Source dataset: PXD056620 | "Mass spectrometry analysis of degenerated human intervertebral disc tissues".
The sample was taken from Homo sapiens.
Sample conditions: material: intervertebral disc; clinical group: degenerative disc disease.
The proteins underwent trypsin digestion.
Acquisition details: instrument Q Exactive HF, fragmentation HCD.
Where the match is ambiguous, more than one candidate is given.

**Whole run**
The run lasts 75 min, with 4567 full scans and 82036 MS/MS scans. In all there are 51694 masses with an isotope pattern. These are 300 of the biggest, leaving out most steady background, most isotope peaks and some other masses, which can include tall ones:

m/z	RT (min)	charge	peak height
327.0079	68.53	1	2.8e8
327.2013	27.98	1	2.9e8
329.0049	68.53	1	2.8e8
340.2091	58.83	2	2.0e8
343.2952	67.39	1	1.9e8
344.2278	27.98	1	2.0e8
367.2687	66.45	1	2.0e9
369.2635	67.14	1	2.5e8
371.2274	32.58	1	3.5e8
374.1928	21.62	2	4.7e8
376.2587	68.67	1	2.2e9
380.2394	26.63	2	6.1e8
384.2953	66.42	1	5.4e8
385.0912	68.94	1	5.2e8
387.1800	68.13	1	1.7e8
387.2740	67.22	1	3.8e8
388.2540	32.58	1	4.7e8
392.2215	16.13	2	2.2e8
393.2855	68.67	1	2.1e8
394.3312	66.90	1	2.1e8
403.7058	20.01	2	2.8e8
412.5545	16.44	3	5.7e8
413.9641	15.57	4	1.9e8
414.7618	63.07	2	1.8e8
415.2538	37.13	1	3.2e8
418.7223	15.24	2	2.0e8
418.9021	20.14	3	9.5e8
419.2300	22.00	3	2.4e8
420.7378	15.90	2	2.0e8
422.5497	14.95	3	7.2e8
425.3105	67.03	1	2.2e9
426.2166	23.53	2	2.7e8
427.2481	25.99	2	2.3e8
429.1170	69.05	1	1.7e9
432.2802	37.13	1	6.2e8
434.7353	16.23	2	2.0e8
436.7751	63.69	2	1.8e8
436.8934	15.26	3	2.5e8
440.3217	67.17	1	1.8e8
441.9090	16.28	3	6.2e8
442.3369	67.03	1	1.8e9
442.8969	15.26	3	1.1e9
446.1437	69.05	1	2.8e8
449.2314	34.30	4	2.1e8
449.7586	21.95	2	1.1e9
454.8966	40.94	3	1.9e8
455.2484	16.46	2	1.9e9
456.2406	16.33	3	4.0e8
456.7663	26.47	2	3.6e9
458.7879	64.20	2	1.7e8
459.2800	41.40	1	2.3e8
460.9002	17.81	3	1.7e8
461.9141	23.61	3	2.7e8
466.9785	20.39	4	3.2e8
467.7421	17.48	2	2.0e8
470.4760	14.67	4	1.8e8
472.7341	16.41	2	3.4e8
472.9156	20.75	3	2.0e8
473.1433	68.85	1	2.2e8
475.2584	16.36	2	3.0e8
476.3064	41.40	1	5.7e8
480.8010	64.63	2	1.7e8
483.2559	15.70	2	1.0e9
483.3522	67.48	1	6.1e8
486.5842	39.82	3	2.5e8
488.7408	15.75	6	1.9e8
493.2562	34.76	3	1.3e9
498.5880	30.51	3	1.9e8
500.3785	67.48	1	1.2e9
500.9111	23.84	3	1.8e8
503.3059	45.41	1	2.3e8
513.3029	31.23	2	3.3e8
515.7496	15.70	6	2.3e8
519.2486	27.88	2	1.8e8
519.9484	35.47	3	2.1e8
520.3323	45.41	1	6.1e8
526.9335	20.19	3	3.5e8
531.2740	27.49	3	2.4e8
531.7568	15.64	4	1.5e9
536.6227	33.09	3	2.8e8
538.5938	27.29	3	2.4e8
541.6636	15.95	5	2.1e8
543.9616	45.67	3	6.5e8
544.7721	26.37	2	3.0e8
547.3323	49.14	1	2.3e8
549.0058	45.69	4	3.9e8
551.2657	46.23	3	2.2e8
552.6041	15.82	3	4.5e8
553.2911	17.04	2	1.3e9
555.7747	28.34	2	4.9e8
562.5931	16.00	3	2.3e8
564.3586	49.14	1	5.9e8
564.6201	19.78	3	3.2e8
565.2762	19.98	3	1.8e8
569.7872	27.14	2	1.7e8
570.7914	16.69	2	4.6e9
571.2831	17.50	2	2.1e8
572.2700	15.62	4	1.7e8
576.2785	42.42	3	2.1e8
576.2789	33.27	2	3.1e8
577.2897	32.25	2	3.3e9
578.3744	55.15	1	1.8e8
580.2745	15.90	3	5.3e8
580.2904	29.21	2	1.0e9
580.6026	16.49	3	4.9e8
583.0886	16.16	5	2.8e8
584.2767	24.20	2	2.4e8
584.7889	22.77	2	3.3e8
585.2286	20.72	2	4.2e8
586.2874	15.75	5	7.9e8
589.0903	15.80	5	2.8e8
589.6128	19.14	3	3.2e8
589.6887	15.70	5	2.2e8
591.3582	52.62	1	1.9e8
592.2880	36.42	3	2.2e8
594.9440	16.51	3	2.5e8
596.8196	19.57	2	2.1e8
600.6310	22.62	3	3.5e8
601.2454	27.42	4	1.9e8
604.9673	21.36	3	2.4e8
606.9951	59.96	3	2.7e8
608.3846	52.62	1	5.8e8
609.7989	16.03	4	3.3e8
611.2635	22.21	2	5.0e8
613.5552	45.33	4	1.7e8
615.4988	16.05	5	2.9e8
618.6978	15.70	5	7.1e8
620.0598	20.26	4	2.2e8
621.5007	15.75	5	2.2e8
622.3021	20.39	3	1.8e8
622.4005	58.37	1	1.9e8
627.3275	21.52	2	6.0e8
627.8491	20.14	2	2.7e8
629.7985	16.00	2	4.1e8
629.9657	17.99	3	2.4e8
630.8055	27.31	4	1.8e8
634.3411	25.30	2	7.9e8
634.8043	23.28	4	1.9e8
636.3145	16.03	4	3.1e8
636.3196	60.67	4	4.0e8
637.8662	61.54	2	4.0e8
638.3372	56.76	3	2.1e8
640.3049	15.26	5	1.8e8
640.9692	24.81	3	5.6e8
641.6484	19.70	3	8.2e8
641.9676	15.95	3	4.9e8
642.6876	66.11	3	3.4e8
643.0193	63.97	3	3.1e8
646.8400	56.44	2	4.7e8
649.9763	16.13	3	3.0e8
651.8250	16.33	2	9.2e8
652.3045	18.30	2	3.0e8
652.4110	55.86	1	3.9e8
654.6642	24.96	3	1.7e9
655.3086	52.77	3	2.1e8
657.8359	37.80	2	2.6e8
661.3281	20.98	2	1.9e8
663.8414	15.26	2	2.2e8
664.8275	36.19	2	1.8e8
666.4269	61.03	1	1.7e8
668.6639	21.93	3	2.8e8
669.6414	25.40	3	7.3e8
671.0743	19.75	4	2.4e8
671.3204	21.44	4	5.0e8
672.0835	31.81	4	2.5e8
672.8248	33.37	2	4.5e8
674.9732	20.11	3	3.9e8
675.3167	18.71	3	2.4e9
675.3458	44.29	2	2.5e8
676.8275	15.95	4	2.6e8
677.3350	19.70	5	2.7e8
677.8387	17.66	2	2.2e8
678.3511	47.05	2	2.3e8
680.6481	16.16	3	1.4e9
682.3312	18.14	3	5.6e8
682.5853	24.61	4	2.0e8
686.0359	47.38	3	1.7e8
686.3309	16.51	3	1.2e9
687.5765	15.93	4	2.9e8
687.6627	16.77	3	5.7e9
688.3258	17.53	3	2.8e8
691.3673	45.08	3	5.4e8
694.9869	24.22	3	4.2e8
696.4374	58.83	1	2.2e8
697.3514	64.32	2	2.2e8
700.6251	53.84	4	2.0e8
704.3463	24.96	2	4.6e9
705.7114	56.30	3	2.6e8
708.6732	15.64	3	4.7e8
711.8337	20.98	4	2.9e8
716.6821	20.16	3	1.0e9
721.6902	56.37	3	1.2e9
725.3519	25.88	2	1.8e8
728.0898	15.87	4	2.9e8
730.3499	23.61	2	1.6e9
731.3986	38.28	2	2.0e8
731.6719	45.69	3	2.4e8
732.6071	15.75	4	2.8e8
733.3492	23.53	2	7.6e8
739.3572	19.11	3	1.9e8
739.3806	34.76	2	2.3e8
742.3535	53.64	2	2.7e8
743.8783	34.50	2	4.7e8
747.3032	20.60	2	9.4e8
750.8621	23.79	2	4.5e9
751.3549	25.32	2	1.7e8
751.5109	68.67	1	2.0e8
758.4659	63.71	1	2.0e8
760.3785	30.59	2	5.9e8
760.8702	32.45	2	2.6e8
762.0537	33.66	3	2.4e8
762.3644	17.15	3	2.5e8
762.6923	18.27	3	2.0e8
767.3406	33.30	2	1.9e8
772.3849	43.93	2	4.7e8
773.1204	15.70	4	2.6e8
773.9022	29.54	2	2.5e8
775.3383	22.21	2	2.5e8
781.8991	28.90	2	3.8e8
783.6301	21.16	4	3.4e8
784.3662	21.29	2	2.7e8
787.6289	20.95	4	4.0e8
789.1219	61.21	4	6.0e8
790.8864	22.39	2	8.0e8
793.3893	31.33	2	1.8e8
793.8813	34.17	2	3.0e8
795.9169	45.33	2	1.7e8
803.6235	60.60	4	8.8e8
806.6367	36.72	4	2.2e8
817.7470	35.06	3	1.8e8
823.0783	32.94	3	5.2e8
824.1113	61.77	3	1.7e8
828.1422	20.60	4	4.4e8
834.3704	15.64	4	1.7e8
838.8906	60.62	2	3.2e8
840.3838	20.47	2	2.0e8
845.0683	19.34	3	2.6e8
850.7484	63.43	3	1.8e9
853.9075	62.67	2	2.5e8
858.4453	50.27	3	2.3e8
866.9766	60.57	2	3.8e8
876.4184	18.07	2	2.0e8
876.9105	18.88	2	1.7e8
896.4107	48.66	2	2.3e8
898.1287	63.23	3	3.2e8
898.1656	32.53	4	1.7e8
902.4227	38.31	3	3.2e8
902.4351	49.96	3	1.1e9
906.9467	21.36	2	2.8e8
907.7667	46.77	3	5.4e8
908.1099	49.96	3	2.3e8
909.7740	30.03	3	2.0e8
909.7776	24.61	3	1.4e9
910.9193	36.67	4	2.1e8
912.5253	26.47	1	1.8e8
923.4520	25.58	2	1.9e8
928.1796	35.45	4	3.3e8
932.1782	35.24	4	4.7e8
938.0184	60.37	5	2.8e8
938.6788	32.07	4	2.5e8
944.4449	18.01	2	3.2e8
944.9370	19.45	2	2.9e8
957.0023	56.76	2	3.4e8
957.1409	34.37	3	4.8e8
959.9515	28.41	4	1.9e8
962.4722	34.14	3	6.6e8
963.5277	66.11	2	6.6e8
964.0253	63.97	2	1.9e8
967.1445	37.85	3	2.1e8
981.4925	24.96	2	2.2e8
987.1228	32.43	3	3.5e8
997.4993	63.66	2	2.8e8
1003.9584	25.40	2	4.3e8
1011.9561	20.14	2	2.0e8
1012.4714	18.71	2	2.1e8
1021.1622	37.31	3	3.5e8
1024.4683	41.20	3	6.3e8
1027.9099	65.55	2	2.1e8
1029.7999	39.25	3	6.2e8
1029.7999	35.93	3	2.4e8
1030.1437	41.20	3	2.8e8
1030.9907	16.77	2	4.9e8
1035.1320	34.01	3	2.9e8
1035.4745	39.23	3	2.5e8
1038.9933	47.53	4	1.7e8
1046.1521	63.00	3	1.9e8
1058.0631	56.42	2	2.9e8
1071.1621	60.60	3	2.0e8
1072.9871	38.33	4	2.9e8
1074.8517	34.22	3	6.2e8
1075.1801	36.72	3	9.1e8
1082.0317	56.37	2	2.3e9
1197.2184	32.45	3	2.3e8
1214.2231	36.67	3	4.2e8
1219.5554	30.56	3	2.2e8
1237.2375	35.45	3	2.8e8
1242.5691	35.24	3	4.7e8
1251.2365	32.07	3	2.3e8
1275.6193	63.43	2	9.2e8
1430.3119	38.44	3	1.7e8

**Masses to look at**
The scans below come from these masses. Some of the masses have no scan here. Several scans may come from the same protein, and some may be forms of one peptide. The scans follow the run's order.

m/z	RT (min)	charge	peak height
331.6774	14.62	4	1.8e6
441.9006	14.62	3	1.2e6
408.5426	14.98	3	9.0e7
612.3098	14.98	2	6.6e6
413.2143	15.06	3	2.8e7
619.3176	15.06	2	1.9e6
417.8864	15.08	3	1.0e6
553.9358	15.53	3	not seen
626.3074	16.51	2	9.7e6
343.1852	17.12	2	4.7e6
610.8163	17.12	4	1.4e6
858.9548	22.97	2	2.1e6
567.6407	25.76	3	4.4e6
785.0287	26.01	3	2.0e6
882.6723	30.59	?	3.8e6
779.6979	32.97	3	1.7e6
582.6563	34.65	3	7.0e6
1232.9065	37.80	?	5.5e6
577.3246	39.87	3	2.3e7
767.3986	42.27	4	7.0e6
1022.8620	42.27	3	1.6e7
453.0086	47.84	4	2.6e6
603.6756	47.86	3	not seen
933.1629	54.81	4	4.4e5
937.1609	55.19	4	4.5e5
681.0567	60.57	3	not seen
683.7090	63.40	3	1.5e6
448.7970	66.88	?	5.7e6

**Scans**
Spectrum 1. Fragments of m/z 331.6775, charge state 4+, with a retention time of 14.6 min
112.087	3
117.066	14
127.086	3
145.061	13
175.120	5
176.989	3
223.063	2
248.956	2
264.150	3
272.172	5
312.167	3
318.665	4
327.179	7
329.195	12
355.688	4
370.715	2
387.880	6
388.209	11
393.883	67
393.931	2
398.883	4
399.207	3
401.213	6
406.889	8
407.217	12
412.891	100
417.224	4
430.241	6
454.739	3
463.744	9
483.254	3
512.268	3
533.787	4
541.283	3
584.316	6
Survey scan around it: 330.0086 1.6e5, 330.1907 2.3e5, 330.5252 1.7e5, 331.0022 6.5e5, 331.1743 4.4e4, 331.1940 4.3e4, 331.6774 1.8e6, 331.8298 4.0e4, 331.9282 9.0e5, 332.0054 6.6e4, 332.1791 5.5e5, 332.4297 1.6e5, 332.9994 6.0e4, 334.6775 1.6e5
Shortlist:
- SGPRGERGPTGPR | 99%
Marked peaks: y12+++ at 412.891 | y11+++ at 393.883 | a2 at 117.066 | b2 at 145.061 | y3 at 329.195 | y9++ at 463.744 | prec-H2O++++ at 327.179 | y4 at 430.241 | y6 at 584.316 | y1 at 175.120 | y2 at 272.172 | y3-NH3 at 312.167 | b8++ at 399.207 | y9-H2O++ at 454.739 | y5++ at 264.150 | R-NH3 immonium at 112.087 | y7++ at 370.715

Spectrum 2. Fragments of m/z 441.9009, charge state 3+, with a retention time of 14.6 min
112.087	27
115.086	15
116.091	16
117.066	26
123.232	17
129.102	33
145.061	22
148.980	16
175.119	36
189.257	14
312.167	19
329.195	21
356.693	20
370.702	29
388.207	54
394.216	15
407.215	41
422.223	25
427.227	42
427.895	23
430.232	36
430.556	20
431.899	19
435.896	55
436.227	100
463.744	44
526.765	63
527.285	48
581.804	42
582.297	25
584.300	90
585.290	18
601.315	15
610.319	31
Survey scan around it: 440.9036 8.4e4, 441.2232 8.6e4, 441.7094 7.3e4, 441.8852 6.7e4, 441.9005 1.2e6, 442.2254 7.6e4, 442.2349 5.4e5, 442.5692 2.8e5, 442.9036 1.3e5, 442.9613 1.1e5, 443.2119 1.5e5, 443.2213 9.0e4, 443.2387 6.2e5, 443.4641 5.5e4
Same neutral mass as scan 1, at another charge and at about the same time. Recurring here: that scan's b2, y1, y3 and y9++.
Shortlist:
- SGPRGERGPTGPR | 99%
Marked peaks: prec-NH3+++ at 436.227 | b11++ at 526.765 | prec-H2O+++ at 435.896 | y5 at 527.285 | y9++ at 463.744 | y11-NH3++ at 581.804 | y1 at 175.119 | y12-NH3++ at 610.319 | R-NH3 immonium at 112.087 | a2 at 117.066 | b2 at 145.061 | y3 at 329.195 | y3-NH3 at 312.167

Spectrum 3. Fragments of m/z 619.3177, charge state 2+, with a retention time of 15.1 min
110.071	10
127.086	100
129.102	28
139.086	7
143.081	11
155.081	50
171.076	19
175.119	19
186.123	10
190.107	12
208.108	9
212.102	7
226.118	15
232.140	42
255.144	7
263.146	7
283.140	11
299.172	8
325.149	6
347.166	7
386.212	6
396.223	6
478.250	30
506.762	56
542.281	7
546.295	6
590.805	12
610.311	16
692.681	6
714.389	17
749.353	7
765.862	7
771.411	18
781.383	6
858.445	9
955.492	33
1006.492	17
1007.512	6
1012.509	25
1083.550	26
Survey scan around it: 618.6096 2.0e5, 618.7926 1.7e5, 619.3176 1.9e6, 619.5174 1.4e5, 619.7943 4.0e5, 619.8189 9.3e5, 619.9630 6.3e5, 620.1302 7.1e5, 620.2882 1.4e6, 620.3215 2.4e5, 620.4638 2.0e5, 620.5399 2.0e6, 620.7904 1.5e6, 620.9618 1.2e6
Shortlist:
- GPAGPSGPAGK(+14.02)DGR | 90%
Marked peaks: a2 at 127.086 | y11++ at 506.762 | b2 at 155.081 | y2 at 232.140 | y10 at 955.492 | y10++ at 478.250 | y12 at 1083.550 | y11 at 1012.509 | y1 at 175.119 | y8 at 771.411 | b12 at 1006.492 | y7 at 714.389 | prec-H2O++ at 610.311 | b3 at 226.118 | y13++ at 590.805 | b4 at 283.140 | y9 at 858.445 | b3-H2O at 208.108 | b10 at 749.353 | y12++ at 542.281 | a4 at 255.144 | y3 at 347.166 | y8++ at 386.212 | y5 at 546.295

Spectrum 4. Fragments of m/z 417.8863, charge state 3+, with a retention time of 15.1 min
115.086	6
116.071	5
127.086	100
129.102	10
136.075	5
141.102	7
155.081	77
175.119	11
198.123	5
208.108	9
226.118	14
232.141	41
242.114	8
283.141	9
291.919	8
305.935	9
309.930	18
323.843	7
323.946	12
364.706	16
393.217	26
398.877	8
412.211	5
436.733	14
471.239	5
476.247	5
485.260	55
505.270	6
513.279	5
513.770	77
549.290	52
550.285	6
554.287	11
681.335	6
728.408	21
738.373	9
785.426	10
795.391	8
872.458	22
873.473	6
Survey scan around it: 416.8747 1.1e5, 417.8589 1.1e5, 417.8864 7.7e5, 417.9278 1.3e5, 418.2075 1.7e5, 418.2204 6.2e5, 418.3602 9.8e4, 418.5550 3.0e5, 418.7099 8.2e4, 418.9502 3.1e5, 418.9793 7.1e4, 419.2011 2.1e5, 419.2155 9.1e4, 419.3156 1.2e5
Shortlist: no confident match

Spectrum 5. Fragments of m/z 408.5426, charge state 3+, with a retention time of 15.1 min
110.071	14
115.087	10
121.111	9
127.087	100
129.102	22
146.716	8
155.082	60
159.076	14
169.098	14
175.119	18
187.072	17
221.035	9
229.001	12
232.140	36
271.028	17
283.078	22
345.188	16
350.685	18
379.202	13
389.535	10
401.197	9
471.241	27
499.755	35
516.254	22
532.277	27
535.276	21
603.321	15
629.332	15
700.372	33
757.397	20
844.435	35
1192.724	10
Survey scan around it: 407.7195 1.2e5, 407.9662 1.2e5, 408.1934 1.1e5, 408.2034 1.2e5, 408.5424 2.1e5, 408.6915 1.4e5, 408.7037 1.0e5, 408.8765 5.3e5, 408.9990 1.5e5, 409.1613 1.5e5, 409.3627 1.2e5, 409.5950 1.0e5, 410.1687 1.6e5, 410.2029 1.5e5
Against scan 3, this peptide measures about 14.01 Da lighter. Shared peaks include scan 3's b2, y1 and y2. Moved by the same mass, divided by the ion's charge: scan 3's y5 to 532.277, y7 to 700.372, y8 to 757.397, y8++ to 379.202, y9 to 844.435.
Shortlist:
- GPAGPSGPAGKDGR | 99%
Marked peaks: a2 at 127.087 | b2 at 155.082 | y2 at 232.140 | y9 at 844.435 | y11++ at 499.755 | y7 at 700.372 | y5 at 532.277 | y10++ at 471.241 | b13-H2O++ at 516.254 | y12++ at 535.276 | y8 at 757.397 | y1 at 175.119 | y7++ at 350.685 | y6 at 603.321 | internal PA at 169.098 | y8++ at 379.202 | y13+++ at 389.535

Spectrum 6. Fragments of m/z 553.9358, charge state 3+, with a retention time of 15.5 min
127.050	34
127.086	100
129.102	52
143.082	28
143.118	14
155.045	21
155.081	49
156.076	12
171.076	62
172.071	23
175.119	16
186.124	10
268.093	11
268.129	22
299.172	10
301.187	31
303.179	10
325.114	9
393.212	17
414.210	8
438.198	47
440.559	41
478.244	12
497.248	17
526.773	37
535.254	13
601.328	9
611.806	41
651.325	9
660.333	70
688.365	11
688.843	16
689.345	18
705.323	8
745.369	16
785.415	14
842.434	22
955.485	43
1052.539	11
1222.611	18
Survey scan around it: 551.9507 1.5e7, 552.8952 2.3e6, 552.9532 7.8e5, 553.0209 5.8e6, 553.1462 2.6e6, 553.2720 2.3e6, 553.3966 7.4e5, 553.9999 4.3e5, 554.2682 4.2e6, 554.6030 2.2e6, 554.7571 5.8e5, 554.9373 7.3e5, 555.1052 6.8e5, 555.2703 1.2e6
Shortlist:
- GEPGPPGPKGPTGDDGPK | 85%
Marked peaks: y14++ at 660.333 | y1-H2O at 129.102 | b5 at 438.198 | y13++ at 611.806 | y3 at 301.187 | y15++ isotope at 689.345 | y13 at 1222.611 | y15++ at 688.843 | b6 at 535.254 | y14-H2O++ at 651.325

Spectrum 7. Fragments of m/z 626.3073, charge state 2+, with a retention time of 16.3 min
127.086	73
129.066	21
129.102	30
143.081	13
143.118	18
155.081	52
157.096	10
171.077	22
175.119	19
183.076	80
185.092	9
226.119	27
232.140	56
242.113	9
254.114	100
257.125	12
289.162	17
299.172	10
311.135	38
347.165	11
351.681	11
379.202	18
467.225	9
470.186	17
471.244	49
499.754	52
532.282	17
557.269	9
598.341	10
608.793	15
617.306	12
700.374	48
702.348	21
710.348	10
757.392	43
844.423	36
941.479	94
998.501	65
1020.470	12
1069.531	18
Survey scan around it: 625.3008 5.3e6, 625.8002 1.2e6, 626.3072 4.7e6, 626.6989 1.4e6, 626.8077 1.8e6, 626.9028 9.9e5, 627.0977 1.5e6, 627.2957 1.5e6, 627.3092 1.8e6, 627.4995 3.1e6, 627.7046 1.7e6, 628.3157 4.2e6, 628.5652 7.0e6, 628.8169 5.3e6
Relative to scan 5, this peptide measures about 27.99 Da heavier. The peaks in common include scan 5's y2, y5, y7, y8, y8++, y9, y10++ and y11++. Moved by the same mass: that scan's b2 to 183.076.
Shortlist:
- (+27.99)-GPAGPSGPAGKDGR | 85%
Marked peaks: b3 at 254.114 | y10 at 941.479 | b2 at 183.076 | y11 at 998.501 | y2 at 232.140 | y11++ at 499.754 | a2 at 155.081 | y10++ at 471.244 | y7 at 700.374 | y8 at 757.392 | b4 at 311.135 | y9 at 844.423 | a3 at 226.119 | internal AG at 129.066 | y1 at 175.119 | y8++ at 379.202 | y12 at 1069.531 | y5 at 532.282 | b12 at 1020.470 | prec-H2O++ at 617.306 | y3 at 347.165 | internal PS-CO at 157.096 | internal GPS at 242.113 | internal PAGPSG at 467.225 | internal PS at 185.092

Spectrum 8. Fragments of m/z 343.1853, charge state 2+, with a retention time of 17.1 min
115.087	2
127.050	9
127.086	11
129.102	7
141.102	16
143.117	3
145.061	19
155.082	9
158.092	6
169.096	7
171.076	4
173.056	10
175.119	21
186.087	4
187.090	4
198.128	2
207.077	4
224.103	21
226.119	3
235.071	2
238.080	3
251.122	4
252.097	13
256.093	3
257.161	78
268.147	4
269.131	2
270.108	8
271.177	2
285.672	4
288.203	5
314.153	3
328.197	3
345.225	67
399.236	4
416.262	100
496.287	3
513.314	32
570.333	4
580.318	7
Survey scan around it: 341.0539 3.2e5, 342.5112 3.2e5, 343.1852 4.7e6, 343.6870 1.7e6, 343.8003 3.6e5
Shortlist:
- DGPAGLR | 99%
Marked peaks: y4 at 416.262 | y5++ at 257.161 | y3 at 345.225 | y5 at 513.314 | y1 at 175.119 | a2 at 145.061 | internal PA-CO at 141.102 | b3-H2O at 252.097 | internal GP-CO at 127.086 | b2 at 173.056 | internal GP at 155.082 | b3 at 270.108 | internal PA at 169.096 | y1-NH3 at 158.092 | y2 at 288.203 | y6++ at 285.672 | y4-NH3 at 399.236 | y6 at 570.333 | y3-NH3 at 328.197 | internal GPA at 226.119 | y5-NH3 at 496.287 | y2-NH3 at 271.177

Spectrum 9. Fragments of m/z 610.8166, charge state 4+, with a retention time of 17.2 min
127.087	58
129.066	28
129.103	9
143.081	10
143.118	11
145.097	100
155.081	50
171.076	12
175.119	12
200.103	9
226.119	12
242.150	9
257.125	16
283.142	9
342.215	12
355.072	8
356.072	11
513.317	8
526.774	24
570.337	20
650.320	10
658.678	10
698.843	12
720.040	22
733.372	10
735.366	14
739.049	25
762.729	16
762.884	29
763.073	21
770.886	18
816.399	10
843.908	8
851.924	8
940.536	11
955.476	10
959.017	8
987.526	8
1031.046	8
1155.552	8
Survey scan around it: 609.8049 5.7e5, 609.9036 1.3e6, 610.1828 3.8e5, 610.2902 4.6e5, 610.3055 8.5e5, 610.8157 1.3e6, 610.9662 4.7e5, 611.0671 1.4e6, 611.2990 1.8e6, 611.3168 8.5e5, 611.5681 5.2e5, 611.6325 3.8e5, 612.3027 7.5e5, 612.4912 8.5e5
Shortlist:
- GPAGPSGPAGKDGRTGHP(+15.99)GTVGPAGIR | 35%
Marked peaks: a2 at 127.087 | b2 at 155.081 | internal AG at 129.066 | y24+++ at 739.049 | y23+++ at 720.040 | y6 at 570.337 | y25+++ at 762.729 | internal P(+15.99)G at 171.076 | b3 at 226.119 | y1 at 175.119 | y10 at 940.536 | b22-H2O++ at 955.476 | y21+++ at 658.678 | internal P(+15.99)G-CO at 143.081 | b4 at 283.142 | internal AGI at 242.150 | y22++ at 1031.046 | y5 at 513.317 | y20++ at 959.017 | y21++ at 987.526

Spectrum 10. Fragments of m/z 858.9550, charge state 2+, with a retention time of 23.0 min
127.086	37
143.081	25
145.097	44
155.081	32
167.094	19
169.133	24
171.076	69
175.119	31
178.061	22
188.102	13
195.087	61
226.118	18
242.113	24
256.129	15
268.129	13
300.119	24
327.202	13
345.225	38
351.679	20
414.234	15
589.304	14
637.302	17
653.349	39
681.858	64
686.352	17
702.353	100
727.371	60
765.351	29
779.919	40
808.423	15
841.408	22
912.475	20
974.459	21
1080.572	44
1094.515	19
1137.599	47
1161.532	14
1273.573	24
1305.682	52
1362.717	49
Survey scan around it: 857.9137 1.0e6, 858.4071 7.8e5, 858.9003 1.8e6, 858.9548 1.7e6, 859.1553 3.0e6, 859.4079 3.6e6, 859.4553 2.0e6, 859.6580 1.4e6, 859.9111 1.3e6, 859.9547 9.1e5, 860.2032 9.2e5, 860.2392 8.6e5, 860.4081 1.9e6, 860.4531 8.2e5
Shortlist:
- TGPVGPAGPAGKP(+15.99)GPDGLR | 65%
Marked peaks: internal P(+15.99)G at 171.076 | y15++ at 681.858 | y7 at 727.371 | y14 at 1305.682 | y15 at 1362.717 | y12 at 1137.599 | y11 at 1080.572 | y17++ at 779.919 | y14++ at 653.349 | y3 at 345.225 | internal GP-CO at 127.086 | internal GP at 155.081 | y1 at 175.119 | internal P(+15.99)G-CO at 143.081 | internal GPA at 226.118 | y18++ at 808.423 | b3 at 256.129 | internal P(+15.99)GP at 268.129

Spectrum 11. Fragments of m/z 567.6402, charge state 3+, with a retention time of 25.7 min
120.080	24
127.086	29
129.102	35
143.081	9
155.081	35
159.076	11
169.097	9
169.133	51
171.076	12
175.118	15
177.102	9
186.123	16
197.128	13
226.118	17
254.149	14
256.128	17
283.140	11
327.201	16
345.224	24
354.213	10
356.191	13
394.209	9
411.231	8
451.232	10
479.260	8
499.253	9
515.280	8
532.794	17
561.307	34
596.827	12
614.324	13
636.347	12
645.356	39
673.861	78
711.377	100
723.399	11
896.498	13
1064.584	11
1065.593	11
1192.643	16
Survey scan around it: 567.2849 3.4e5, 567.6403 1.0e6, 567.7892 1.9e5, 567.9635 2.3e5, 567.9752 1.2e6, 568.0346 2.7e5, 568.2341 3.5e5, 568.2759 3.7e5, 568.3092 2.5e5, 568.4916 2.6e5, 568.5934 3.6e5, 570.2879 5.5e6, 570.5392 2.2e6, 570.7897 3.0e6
Shortlist:
- TGPVGPAGPAGKPGPDGLR | 99%
Marked peaks: y7 at 711.377 | y15++ at 673.861 | internal PV-CO at 169.133 | y14++ at 645.356 | internal GP at 155.081 | y12++ at 561.307 | internal GP-CO at 127.086 | y3 at 345.224 | internal GPA at 226.118 | y11++ at 532.794 | b3 at 256.128 | internal GK at 186.123 | y13 at 1192.643 | y1 at 175.118 | internal GPV at 254.149 | y9 at 896.498 | y7++ at 356.191 | y6 at 614.324 | internal PV at 197.128 | y13++ at 596.827 | y14-H2O++ at 636.347 | internal GPAG at 283.140 | y16++ at 723.399 | y11 isotope at 1065.593 | y11 at 1064.584 | b2 at 159.076 | internal PAGK at 354.213 | internal PAGPAG at 451.232 | b5-H2O at 394.209 | internal PA at 169.097 | internal PVGPAG at 479.260 | y8-H2O++ at 411.231

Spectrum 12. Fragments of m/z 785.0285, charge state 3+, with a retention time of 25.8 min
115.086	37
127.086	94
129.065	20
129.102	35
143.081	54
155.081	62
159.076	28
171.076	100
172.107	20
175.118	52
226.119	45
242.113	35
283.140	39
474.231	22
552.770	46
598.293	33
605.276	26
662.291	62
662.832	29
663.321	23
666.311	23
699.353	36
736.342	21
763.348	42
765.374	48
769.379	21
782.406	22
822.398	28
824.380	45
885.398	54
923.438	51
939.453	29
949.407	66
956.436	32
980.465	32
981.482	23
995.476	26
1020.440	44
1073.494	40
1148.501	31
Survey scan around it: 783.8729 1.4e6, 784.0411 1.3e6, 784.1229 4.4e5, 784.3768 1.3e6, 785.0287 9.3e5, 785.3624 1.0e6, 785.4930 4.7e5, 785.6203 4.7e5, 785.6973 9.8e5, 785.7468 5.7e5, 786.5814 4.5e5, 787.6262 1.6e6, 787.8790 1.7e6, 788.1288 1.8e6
Shortlist:
- TGP(+15.99)P(+15.99)GP(+15.99)P(+15.99)GVVGPQGAAGETGPM(+15.99)GER | 40%
- TGP(+15.99)P(+15.99)GP(+15.99)P(+15.99)GVVGPQGAAGETGP(+15.99)MGER | 30%
Marked peaks (first sequence): y9 at 949.407 | y6 at 662.291 | y9-CH4SO at 885.398 | y1 at 175.118 | b10 at 923.438 | b9 at 824.380 | y10 at 1020.440 | y7 at 763.348 | internal GPQ at 283.140 | y6-CH4SO at 598.293 | b11 at 980.465 | y20++ at 956.436 | y12 at 1148.501 | b2 at 159.076 | y5 at 605.276

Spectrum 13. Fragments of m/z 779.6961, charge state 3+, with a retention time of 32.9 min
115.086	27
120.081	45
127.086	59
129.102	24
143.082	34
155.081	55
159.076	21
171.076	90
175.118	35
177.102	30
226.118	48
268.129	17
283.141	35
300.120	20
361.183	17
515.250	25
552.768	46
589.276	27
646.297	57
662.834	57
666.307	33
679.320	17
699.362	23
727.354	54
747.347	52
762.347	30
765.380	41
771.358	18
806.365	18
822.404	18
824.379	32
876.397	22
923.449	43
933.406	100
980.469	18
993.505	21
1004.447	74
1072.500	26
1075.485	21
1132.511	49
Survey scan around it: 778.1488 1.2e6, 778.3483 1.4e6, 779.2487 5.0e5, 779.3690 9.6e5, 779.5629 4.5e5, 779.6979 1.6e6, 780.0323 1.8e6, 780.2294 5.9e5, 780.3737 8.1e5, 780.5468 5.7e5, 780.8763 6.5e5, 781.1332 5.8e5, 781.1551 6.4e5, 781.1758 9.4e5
Shortlist:
- TGP(+15.99)P(+15.99)GP(+15.99)P(+15.99)GVVGPQGAAGETGPMGER | 70%
Marked peaks: y9 at 933.406 | internal GP(+15.99) at 171.076 | y10 at 1004.447 | internal GP-CO at 127.086 | y6 at 646.297 | internal GP at 155.081 | y7 at 747.347 | y12 at 1132.511 | internal PQ at 226.118 | b10 at 923.449 | internal GPQ at 283.141 | y1 at 175.118 | internal AA at 143.082 | b9 at 824.379 | y5 at 589.276 | internal AA-CO at 115.086 | y8 at 876.397 | y11 at 1075.485 | b2 at 159.076 | b11 at 980.469 | b9-H2O at 806.365 | y3 at 361.183 | y14++ at 679.320

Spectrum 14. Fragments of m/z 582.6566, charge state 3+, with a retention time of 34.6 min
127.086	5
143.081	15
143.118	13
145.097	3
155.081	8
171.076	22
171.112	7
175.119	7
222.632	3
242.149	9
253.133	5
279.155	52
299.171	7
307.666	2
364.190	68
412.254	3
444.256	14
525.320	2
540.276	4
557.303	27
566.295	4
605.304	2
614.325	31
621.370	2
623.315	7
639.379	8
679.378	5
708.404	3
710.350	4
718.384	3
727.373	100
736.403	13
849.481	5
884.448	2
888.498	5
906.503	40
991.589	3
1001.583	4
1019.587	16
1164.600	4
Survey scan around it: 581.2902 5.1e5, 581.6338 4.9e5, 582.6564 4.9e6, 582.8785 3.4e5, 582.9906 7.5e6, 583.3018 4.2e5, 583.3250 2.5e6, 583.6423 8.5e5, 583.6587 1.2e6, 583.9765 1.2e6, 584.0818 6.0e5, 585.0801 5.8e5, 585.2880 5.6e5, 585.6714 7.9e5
Shortlist:
- GLLGP(+15.99)KGPP(+15.99)GIP(+15.99)GP(+15.99)P(+15.99)GVR | 70%
Marked peaks: y7 at 727.373 | y7++ at 364.190 | y5++ at 279.155 | b10 at 906.503 | y6 at 614.325 | y5 at 557.303 | internal GP(+15.99) at 171.076 | b11 at 1019.587 | internal GP(+15.99)-CO at 143.081 | y4 at 444.256 | a2 at 143.118 | internal P(+15.99)K at 242.149 | internal GP at 155.081 | b7 at 639.379 | y1 at 175.119 | internal GP(+15.99)K at 299.171 | b2 at 171.112 | b10-H2O at 888.498 | internal GP-CO at 127.086 | b9 at 849.481 | internal P(+15.99)KGPP(+15.99)G at 566.295 | y7-NH3 at 710.350 | b11-H2O at 1001.583 | y12 at 1164.600 | y5-NH3 at 540.276 | y4++ at 222.632 | a11 at 991.589 | internal LGP(+15.99)K at 412.254 | b7-H2O at 621.370 | y6++ at 307.666

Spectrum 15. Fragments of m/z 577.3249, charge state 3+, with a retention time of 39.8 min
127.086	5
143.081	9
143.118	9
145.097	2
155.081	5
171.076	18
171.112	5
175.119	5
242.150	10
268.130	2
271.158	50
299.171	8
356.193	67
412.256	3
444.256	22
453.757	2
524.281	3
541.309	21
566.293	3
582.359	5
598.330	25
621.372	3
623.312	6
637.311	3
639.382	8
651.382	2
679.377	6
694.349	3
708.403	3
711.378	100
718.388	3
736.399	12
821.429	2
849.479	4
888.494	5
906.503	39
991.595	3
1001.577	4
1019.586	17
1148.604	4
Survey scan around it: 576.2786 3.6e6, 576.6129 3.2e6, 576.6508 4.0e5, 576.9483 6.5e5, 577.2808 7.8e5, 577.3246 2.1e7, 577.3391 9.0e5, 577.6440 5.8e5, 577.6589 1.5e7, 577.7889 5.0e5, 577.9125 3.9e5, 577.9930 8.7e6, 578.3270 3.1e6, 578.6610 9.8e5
Shortlist:
- GLLGP(+15.99)KGPP(+15.99)GIP(+15.99)GPP(+15.99)GVR | 65%
Marked peaks: y7 at 711.378 | y7++ at 356.193 | y5++ at 271.158 | b10 at 906.503 | y6 at 598.330 | y4 at 444.256 | y5 at 541.309 | internal GP(+15.99) at 171.076 | b11 at 1019.586 | internal P(+15.99)K at 242.150 | a2 at 143.118 | internal GP(+15.99)-CO at 143.081 | internal GP(+15.99)K at 299.171 | b7 at 639.382 | y1 at 175.119 | b2 at 171.112 | internal GP at 155.081 | internal GP-CO at 127.086 | b6 at 582.359 | b10-H2O at 888.494 | b9 at 849.479 | b11-H2O at 1001.577 | y12 at 1148.604 | a11 at 991.595 | y12-NH3++ at 566.293 | internal LGP(+15.99)K at 412.256 | y7-NH3 at 694.349 | y5-NH3 at 524.281 | b7-H2O at 621.372 | internal GPP(+15.99) at 268.130 | b10++ at 453.757

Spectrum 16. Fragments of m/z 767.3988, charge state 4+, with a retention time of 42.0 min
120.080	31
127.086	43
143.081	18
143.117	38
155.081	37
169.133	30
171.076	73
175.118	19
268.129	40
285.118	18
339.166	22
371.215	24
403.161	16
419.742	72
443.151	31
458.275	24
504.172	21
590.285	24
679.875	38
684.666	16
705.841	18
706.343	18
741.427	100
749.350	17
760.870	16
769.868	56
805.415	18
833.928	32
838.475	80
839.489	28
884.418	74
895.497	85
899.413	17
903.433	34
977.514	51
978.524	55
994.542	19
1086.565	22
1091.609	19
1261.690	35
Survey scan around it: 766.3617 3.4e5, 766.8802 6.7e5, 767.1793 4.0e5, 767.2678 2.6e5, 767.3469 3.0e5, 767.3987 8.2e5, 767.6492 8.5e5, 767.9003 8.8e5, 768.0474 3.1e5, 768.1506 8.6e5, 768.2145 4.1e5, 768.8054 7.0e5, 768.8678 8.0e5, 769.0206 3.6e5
Shortlist:
- GLP(+15.99)GSVGQQGRP(+15.99)GATGQAGPP(+15.99)GPVGPP(+15.99)GLP(+15.99)GLR | 30%
Marked peaks: y7 at 741.427 | y9 at 895.497 | y8 at 838.475 | y8++ at 419.742 | internal GPP(+15.99) at 268.129 | y14++ at 679.875 | a2 at 143.117 | y13 at 1261.690 | b20++ at 903.433 | y4 at 458.275 | y7++ at 371.215 | internal AGPP(+15.99) at 339.166 | y11 at 1091.609 | y1 at 175.118

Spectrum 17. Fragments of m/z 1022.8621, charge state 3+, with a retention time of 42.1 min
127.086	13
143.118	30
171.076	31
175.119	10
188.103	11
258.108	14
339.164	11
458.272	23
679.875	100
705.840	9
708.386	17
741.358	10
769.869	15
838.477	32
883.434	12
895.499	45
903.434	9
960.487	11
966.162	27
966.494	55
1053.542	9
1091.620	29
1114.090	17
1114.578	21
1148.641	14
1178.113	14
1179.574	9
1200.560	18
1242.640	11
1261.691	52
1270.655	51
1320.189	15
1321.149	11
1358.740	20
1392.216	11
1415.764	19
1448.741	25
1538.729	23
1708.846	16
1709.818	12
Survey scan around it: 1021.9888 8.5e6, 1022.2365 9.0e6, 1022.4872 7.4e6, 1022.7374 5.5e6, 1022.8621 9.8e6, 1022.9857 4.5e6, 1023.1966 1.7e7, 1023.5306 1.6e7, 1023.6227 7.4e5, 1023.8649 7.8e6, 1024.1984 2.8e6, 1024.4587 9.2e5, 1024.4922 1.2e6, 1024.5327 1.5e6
Shortlist:
- GLP(+15.99)GSVGQQGRP(+15.99)GATGQAGPP(+15.99)GPVGPP(+15.99)GLP(+15.99)GLR | 70%
Marked peaks: y14++ at 679.875 | y31+++ isotope at 966.494 | y13 at 1261.691 | y27++ at 1270.655 | y9 at 895.499 | y8 at 838.477 | internal P(+15.99)G at 171.076 | a2 at 143.118 | y11 at 1091.620 | y31+++ at 966.162 | y31++ at 1448.741 | y4 at 458.272 | y14 at 1358.740 | y15 at 1415.764 | y15++ at 708.386 | y24++ at 1114.090 | b19 at 1708.846 | y28++ at 1320.189 | y12 at 1148.641 | y25++ at 1178.113 | internal P(+15.99)GS at 258.108 | internal AGPP(+15.99) at 339.164 | y30++ at 1392.216 | y1 at 175.119 | b11 at 1053.542

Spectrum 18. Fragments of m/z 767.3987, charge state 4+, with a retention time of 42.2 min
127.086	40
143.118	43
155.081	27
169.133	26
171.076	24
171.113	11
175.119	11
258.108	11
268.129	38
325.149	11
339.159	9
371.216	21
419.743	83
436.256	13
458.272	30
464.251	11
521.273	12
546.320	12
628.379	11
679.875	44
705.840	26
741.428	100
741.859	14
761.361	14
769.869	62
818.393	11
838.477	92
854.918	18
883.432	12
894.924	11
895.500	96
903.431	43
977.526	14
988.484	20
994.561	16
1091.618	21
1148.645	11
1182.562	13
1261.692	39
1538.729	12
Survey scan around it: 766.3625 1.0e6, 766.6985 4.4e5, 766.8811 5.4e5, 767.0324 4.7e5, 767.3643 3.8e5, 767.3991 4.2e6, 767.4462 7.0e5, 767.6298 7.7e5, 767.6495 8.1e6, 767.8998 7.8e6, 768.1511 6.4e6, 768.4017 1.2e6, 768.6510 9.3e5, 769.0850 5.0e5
Shortlist:
- GLP(+15.99)GSVGQQGRP(+15.99)GATGQAGPP(+15.99)GPVGPP(+15.99)GLP(+15.99)GLR | 30%
Marked peaks: y7 at 741.428 | y9 at 895.500 | y8 at 838.477 | y8++ at 419.743 | y14++ at 679.875 | a2 at 143.118 | internal GP-CO at 127.086 | y13 at 1261.692 | internal GPP(+15.99) at 268.129 | y4 at 458.272 | internal GP at 155.081 | internal P(+15.99)G at 171.076 | y11 at 1091.618 | y7++ at 371.216 | b22++ at 988.484 | b19++ at 854.918 | y10 at 994.561 | internal PP(+15.99)GPVG at 521.273 | y11++ at 546.320 | y12 at 1148.645 | internal PP(+15.99)GPV at 464.251 | y6 at 628.379 | y1 at 175.119 | internal GPP(+15.99)G at 325.149 | internal P(+15.99)GS at 258.108 | b2 at 171.113

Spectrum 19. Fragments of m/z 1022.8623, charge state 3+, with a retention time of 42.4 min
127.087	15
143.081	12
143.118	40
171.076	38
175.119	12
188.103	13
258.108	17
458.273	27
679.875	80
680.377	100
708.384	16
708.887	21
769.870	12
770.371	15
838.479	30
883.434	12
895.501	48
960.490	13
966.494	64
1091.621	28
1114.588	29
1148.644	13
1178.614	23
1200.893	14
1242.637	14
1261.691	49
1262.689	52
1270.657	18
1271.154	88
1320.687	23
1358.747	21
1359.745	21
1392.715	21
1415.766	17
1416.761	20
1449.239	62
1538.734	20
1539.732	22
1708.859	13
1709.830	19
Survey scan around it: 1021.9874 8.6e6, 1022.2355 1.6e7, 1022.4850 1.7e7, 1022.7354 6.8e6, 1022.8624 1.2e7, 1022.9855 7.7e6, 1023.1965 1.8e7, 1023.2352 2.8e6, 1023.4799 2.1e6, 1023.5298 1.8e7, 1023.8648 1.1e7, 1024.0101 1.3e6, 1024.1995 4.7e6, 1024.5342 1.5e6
Shortlist:
- GLP(+15.99)GSVGQQGRP(+15.99)GATGQAGPP(+15.99)GPVGPP(+15.99)GLP(+15.99)GLR | 35%
Marked peaks: y14++ isotope at 680.377 | y14++ at 679.875 | y13 isotope at 1262.689 | y13 at 1261.691 | y9 at 895.501 | a2 at 143.118 | y8 at 838.479 | y11 at 1091.621 | y4 at 458.273 | y14 isotope at 1359.745 | y15++ isotope at 708.887 | y14 at 1358.747 | y15 isotope at 1416.761 | y27++ at 1270.657 | internal P(+15.99)GS at 258.108 | y15 at 1415.766 | y15++ at 708.384 | y12 at 1148.644 | y1 at 175.119

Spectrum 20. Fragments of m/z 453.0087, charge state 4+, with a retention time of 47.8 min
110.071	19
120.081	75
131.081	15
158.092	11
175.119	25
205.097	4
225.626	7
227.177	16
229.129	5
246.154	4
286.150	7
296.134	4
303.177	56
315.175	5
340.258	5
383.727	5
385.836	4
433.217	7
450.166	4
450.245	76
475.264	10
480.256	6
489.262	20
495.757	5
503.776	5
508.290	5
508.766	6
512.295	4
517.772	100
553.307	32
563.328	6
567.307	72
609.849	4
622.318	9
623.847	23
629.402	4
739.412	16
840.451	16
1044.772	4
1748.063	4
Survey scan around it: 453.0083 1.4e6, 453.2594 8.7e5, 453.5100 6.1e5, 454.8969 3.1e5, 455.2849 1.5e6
Shortlist:
- SARPVLDTHGVIIFGAR | 99%
Marked peaks: b10++ at 517.772 | y4 at 450.245 | F immonium at 120.081 | b11++ at 567.307 | y3 at 303.177 | y1 at 175.119 | b12++ at 623.847 | b9++ at 489.262 | H immonium at 110.071 | b7 at 739.412 | b8 at 840.451 | internal II at 227.177 | a2 at 131.081 | b3++ at 158.092 | y4++ at 225.626 | y3-NH3 at 286.150 | y4-NH3 at 433.217 | y5 at 563.328 | b10-H2O++ at 508.766 | b9-H2O++ at 480.256 | y2-NH3 at 229.129 | b3 at 315.175 | internal THG at 296.134 | y2 at 246.154 | internal FG at 205.097

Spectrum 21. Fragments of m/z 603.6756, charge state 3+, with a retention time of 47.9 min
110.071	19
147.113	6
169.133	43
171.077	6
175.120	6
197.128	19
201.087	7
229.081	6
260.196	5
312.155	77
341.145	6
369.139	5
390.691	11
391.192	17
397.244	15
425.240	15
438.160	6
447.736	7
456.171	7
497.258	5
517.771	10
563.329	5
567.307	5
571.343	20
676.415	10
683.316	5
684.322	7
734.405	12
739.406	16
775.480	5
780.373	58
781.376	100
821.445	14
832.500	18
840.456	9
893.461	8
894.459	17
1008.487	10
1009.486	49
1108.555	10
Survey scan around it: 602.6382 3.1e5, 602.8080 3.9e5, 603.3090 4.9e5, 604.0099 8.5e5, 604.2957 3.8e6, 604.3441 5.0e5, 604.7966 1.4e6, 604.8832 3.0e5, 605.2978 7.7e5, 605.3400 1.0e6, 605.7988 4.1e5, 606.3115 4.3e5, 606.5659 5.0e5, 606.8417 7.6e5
Same neutral mass as scan 20, at another charge and at about the same time. Shared peaks include that scan's b7, b8, b10++, b11++, y1 and y5.
Shortlist:
- SARPVLDTHGVIIFGAR | 90%
Marked peaks: H immonium at 110.071 | y8 at 832.500 | b7 at 739.406 | y6 at 676.415 | b10++ at 517.771 | b8 at 840.456 | y1 at 175.120 | y5 at 563.329 | y7 at 775.480 | b11++ at 567.307

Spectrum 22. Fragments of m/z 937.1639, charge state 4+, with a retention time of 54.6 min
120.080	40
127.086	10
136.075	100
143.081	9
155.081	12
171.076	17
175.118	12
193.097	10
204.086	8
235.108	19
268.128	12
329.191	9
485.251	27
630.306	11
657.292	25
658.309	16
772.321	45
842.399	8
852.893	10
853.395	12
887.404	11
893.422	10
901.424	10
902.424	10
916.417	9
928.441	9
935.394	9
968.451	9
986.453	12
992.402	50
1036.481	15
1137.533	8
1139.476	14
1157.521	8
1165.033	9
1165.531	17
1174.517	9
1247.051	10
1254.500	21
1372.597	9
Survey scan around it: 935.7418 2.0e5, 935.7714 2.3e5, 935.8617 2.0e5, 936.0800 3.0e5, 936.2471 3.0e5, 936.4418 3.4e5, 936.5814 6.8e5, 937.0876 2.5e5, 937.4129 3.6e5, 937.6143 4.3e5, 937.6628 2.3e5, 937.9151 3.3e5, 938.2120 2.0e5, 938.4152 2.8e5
Shortlist:
- GPQGHQGPAGPP(+15.99)GP(+15.99)P(+15.99)GPP(+15.99)GPP(+15.99)GVSGGGYDFGYDGDFYR | 15%
- GPQGHQGPAGP(+15.99)P(+15.99)GPP(+15.99)GPP(+15.99)GPP(+15.99)GVSGGGYDFGYDGDFYR | 15%
Marked peaks (first sequence): Y immonium at 136.075 | y8 at 992.402 | y6 at 772.321 | F immonium at 120.080 | y3 at 485.251 | y5 at 657.292 | y10 at 1254.500 | internal P(+15.99)G at 171.076 | b27++ isotope at 1165.531 | y9 at 1139.476 | internal GPP(+15.99) at 268.128 | y1 at 175.118 | b22++ at 986.453 | b2 at 155.081 | b19++ isotope at 853.395 | b10 at 887.404 | a2 at 127.086 | b20++ at 901.424 | b19++ at 852.893 | internal P(+15.99)G-CO at 143.081 | b27++ at 1165.033 | y7 at 935.394 | y27-H2O++ at 1372.597 | y23-H2O++ at 1174.517

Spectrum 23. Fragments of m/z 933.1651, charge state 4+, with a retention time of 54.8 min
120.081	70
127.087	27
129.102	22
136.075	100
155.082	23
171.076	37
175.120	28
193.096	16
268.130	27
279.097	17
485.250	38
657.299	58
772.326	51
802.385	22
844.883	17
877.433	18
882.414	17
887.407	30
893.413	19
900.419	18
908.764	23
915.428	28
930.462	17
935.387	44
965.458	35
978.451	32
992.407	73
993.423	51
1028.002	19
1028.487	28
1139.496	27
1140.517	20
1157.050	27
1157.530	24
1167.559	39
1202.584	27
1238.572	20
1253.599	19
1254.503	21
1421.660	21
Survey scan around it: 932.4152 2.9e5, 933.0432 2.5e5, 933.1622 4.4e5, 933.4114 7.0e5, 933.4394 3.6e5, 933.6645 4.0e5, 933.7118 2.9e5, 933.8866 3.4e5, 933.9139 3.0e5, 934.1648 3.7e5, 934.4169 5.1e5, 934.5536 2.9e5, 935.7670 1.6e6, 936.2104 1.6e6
Shortlist:
- GPQGHQGPAGPP(+15.99)GPP(+15.99)GP(+15.99)PGPP(+15.99)GVSGGGYDFGYDGDFYR | 15%
- GPQGHQGPAGP(+15.99)P(+15.99)GPPGPP(+15.99)GPP(+15.99)GVSGGGYDFGYDGDFYR | 15%
Marked peaks (first sequence): Y immonium at 136.075 | y8 at 992.407 | F immonium at 120.081 | y5 at 657.299 | y6 at 772.326 | y7 at 935.387 | y3 at 485.250 | internal P(+15.99)G at 171.076 | b22++ at 978.451 | b10 at 887.407 | y1 at 175.120 | y9 at 1139.496 | internal GPP(+15.99) at 268.130 | b27++ at 1157.050 | a2 at 127.087 | b2 at 155.082 | y10 at 1254.503 | b16 at 1421.660 | b28++ at 1238.572 | b20++ at 893.413 | b23++ at 1028.002 | internal YD at 279.097 | b19++ at 844.883

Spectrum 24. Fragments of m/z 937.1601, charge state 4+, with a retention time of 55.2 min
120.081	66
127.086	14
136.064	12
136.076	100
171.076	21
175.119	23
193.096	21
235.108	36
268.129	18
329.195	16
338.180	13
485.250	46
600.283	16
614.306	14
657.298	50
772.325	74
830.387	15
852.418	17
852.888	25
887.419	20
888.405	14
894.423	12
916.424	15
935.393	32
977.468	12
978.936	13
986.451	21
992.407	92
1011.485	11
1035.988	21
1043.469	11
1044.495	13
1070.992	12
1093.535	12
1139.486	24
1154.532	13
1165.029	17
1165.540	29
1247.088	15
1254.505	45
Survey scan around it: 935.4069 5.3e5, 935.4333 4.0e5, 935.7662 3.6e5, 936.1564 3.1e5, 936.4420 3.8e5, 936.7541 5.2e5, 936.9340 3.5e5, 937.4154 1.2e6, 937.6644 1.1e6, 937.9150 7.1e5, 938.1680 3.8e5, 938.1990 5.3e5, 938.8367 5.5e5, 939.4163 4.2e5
Shortlist:
- GPQGHQGPAGP(+15.99)PGPP(+15.99)GP(+15.99)P(+15.99)GP(+15.99)PGVSGGGYDFGYDGDFYR | 10%
- GPQGHQGPAGP(+15.99)PGP(+15.99)P(+15.99)GP(+15.99)PGPP(+15.99)GVSGGGYDFGYDGDFYR | 10%
- GPQGHQGPAGPP(+15.99)GP(+15.99)P(+15.99)GP(+15.99)PGP(+15.99)PGVSGGGYDFGYDGDFYR | 10%
- GPQGHQGPAGP(+15.99)PGP(+15.99)P(+15.99)GPP(+15.99)GP(+15.99)PGVSGGGYDFGYDGDFYR | 10%
Marked peaks (first sequence): Y immonium at 136.076 | y8 at 992.407 | y6 at 772.325 | F immonium at 120.081 | y5 at 657.298 | y3 at 485.250 | y10 at 1254.505 | y7 at 935.393 | b27++ isotope at 1165.540 | b19++ at 852.888 | y9 at 1139.486 | y1 at 175.119 | b22++ at 986.451 | b23++ at 1035.988 | internal GP(+15.99) at 171.076 | b10 at 887.419 | internal GP(+15.99)P at 268.129 | b27++ at 1165.029 | y4 at 600.283 | b9 at 830.387 | a2 at 127.086 | y2 at 338.180 | b13 at 1154.532 | b24-NH3++ at 1070.992

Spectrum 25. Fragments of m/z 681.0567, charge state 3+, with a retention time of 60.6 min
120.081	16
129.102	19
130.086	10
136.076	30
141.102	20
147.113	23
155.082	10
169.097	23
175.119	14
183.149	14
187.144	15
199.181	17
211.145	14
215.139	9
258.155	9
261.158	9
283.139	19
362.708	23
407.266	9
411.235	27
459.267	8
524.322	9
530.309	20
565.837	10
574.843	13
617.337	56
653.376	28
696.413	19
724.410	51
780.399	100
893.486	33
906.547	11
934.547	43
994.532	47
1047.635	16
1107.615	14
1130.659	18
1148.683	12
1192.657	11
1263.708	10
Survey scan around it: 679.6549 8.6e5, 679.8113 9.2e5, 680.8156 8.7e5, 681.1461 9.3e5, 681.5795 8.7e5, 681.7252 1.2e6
Shortlist:
- TRPGLQAPLLTLYSAQGVR | 99%
Marked peaks: y7 at 780.399 | y6 at 617.337 | b7 at 724.410 | y9 at 994.532 | b9 at 934.547 | y8 at 893.486 | Y immonium at 136.076 | b6 at 653.376 | b8++ at 411.235 | internal AP at 169.097 | b7++ at 362.708 | internal AP-CO at 141.102 | y5 at 530.309 | a7 at 696.413 | b11-H2O at 1130.659 | b10 at 1047.635 | internal LT-CO at 187.144 | internal PL-CO at 183.149 | y1 at 175.119 | y10 at 1107.615 | internal PL at 211.145 | b11++ at 574.843 | b11 at 1148.683 | a9 at 906.547 | internal PG at 155.082 | b11-H2O++ at 565.837 | internal LT at 215.139 | b2 at 258.155 | b10++ at 524.322 | y4 at 459.267

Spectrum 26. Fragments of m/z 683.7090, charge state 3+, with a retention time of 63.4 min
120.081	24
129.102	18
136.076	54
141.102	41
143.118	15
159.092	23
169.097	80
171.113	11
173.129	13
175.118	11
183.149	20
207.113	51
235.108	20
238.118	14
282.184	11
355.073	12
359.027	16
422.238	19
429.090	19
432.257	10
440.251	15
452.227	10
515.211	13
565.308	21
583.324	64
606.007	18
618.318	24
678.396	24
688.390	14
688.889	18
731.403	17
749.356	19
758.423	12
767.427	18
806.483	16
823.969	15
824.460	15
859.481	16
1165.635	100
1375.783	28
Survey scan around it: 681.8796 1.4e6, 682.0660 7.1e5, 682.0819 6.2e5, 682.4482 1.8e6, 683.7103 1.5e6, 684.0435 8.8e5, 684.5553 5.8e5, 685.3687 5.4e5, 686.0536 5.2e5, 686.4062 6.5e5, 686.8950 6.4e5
Shortlist:
- AYPAIGTPIPFDKILYNR | 99%
Marked peaks: y9 at 1165.635 | internal PA at 169.097 | y9++ at 583.324 | Y immonium at 136.076 | a2 at 207.113 | internal PA-CO at 141.102 | y11 at 1375.783 | F immonium at 120.081 | y5 at 678.396 | y4 at 565.308 | b2 at 235.108 | y11++ isotope at 688.889 | y13++ at 767.427 | y6 at 806.483 | y15++ at 859.481 | internal PAIGT at 440.251 | y14++ at 823.969 | internal IG-CO at 143.118 | y11++ at 688.390 | y13-H2O++ at 758.423 | internal IG at 171.113 | y1 at 175.118 | y3 at 452.227

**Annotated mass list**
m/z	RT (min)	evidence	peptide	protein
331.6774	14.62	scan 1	SGPRGERGPTGPR	COL11A2
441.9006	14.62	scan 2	SGPRGERGPTGPR	COL11A2
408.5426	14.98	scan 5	GPAGPSGPAGKDGR	COL1A2
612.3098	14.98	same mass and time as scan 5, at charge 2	GPAGPSGPAGKDGR	COL1A2
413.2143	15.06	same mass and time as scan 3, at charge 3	GPAGPSGPAGK(+14.02)DGR	COL1A2
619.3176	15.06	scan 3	GPAGPSGPAGK(+14.02)DGR	COL1A2
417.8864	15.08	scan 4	unassigned	-
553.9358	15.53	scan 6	GEPGPPGPKGPTGDDGPK	COL11A2
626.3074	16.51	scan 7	(+27.99)-GPAGPSGPAGKDGR	COL1A2
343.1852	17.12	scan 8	DGPAGLR	COL11A2 (or a close relative)
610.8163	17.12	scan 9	GPAGPSGPAGKDGRTGHP(+15.99)GTVGPAGIR (only a guess)	COL1A2, if the peptide is right
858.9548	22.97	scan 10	TGPVGPAGPAGKP(+15.99)GPDGLR (uncertain)	COL11A2, if the peptide is right
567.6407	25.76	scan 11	TGPVGPAGPAGKPGPDGLR	COL11A2
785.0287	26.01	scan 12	TGP(+15.99)P(+15.99)GP(+15.99)P(+15.99)GVVGPQGAAGETGPM(+15.99)GER (only a guess)	COL11A2, if the peptide is right
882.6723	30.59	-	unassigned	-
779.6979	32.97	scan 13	TGP(+15.99)P(+15.99)GP(+15.99)P(+15.99)GVVGPQGAAGETGPMGER (uncertain)	COL11A2, if the peptide is right
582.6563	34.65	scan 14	GLLGP(+15.99)KGPP(+15.99)GIP(+15.99)GP(+15.99)P(+15.99)GVR (uncertain)	COL11A2, if the peptide is right
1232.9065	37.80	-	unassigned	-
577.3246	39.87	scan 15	GLLGP(+15.99)KGPP(+15.99)GIP(+15.99)GPP(+15.99)GVR (uncertain)	COL11A2, if the peptide is right
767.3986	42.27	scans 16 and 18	GLP(+15.99)GSVGQQGRP(+15.99)GATGQAGPP(+15.99)GPVGPP(+15.99)GLP(+15.99)GLR (only a guess)	COL11A2, if the peptide is right
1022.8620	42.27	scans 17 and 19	GLP(+15.99)GSVGQQGRP(+15.99)GATGQAGPP(+15.99)GPVGPP(+15.99)GLP(+15.99)GLR (uncertain)	COL11A2, if the peptide is right
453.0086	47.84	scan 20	SARPVLDTHGVIIFGAR	COL11A2
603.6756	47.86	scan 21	SARPVLDTHGVIIFGAR	COL11A2
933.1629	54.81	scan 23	GPQGHQGPAGPP(+15.99)GPP(+15.99)GP(+15.99)PGPP(+15.99)GVSGGGYDFGYDGDFYR (only a guess)	COL1A2, if the peptide is right
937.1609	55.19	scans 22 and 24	GPQGHQGPAGPP(+15.99)GP(+15.99)P(+15.99)GPP(+15.99)GPP(+15.99)GVSGGGYDFGYDGDFYR (only a guess)	COL1A2, if the peptide is right
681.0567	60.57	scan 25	TRPGLQAPLLTLYSAQGVR	COL11A2
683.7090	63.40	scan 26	AYPAIGTPIPFDKILYNR	COL10A1
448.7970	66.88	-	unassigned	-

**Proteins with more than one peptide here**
- Scans 1, 2, 6, 8, 11, 20, 21 and 25: 6 peptides of Collagen alpha-2(XI) chain (COL11A2, P13942). These scans cover residues 92-110, 178-194, 834-846, 978-984, 1246-1263 and 1350-1368 of its 1736 residues. 1 of the peptides could also come from a close relative. Scans 10, 12, 13, 14, 15, 16, 17, 18 and 19 may belong here too.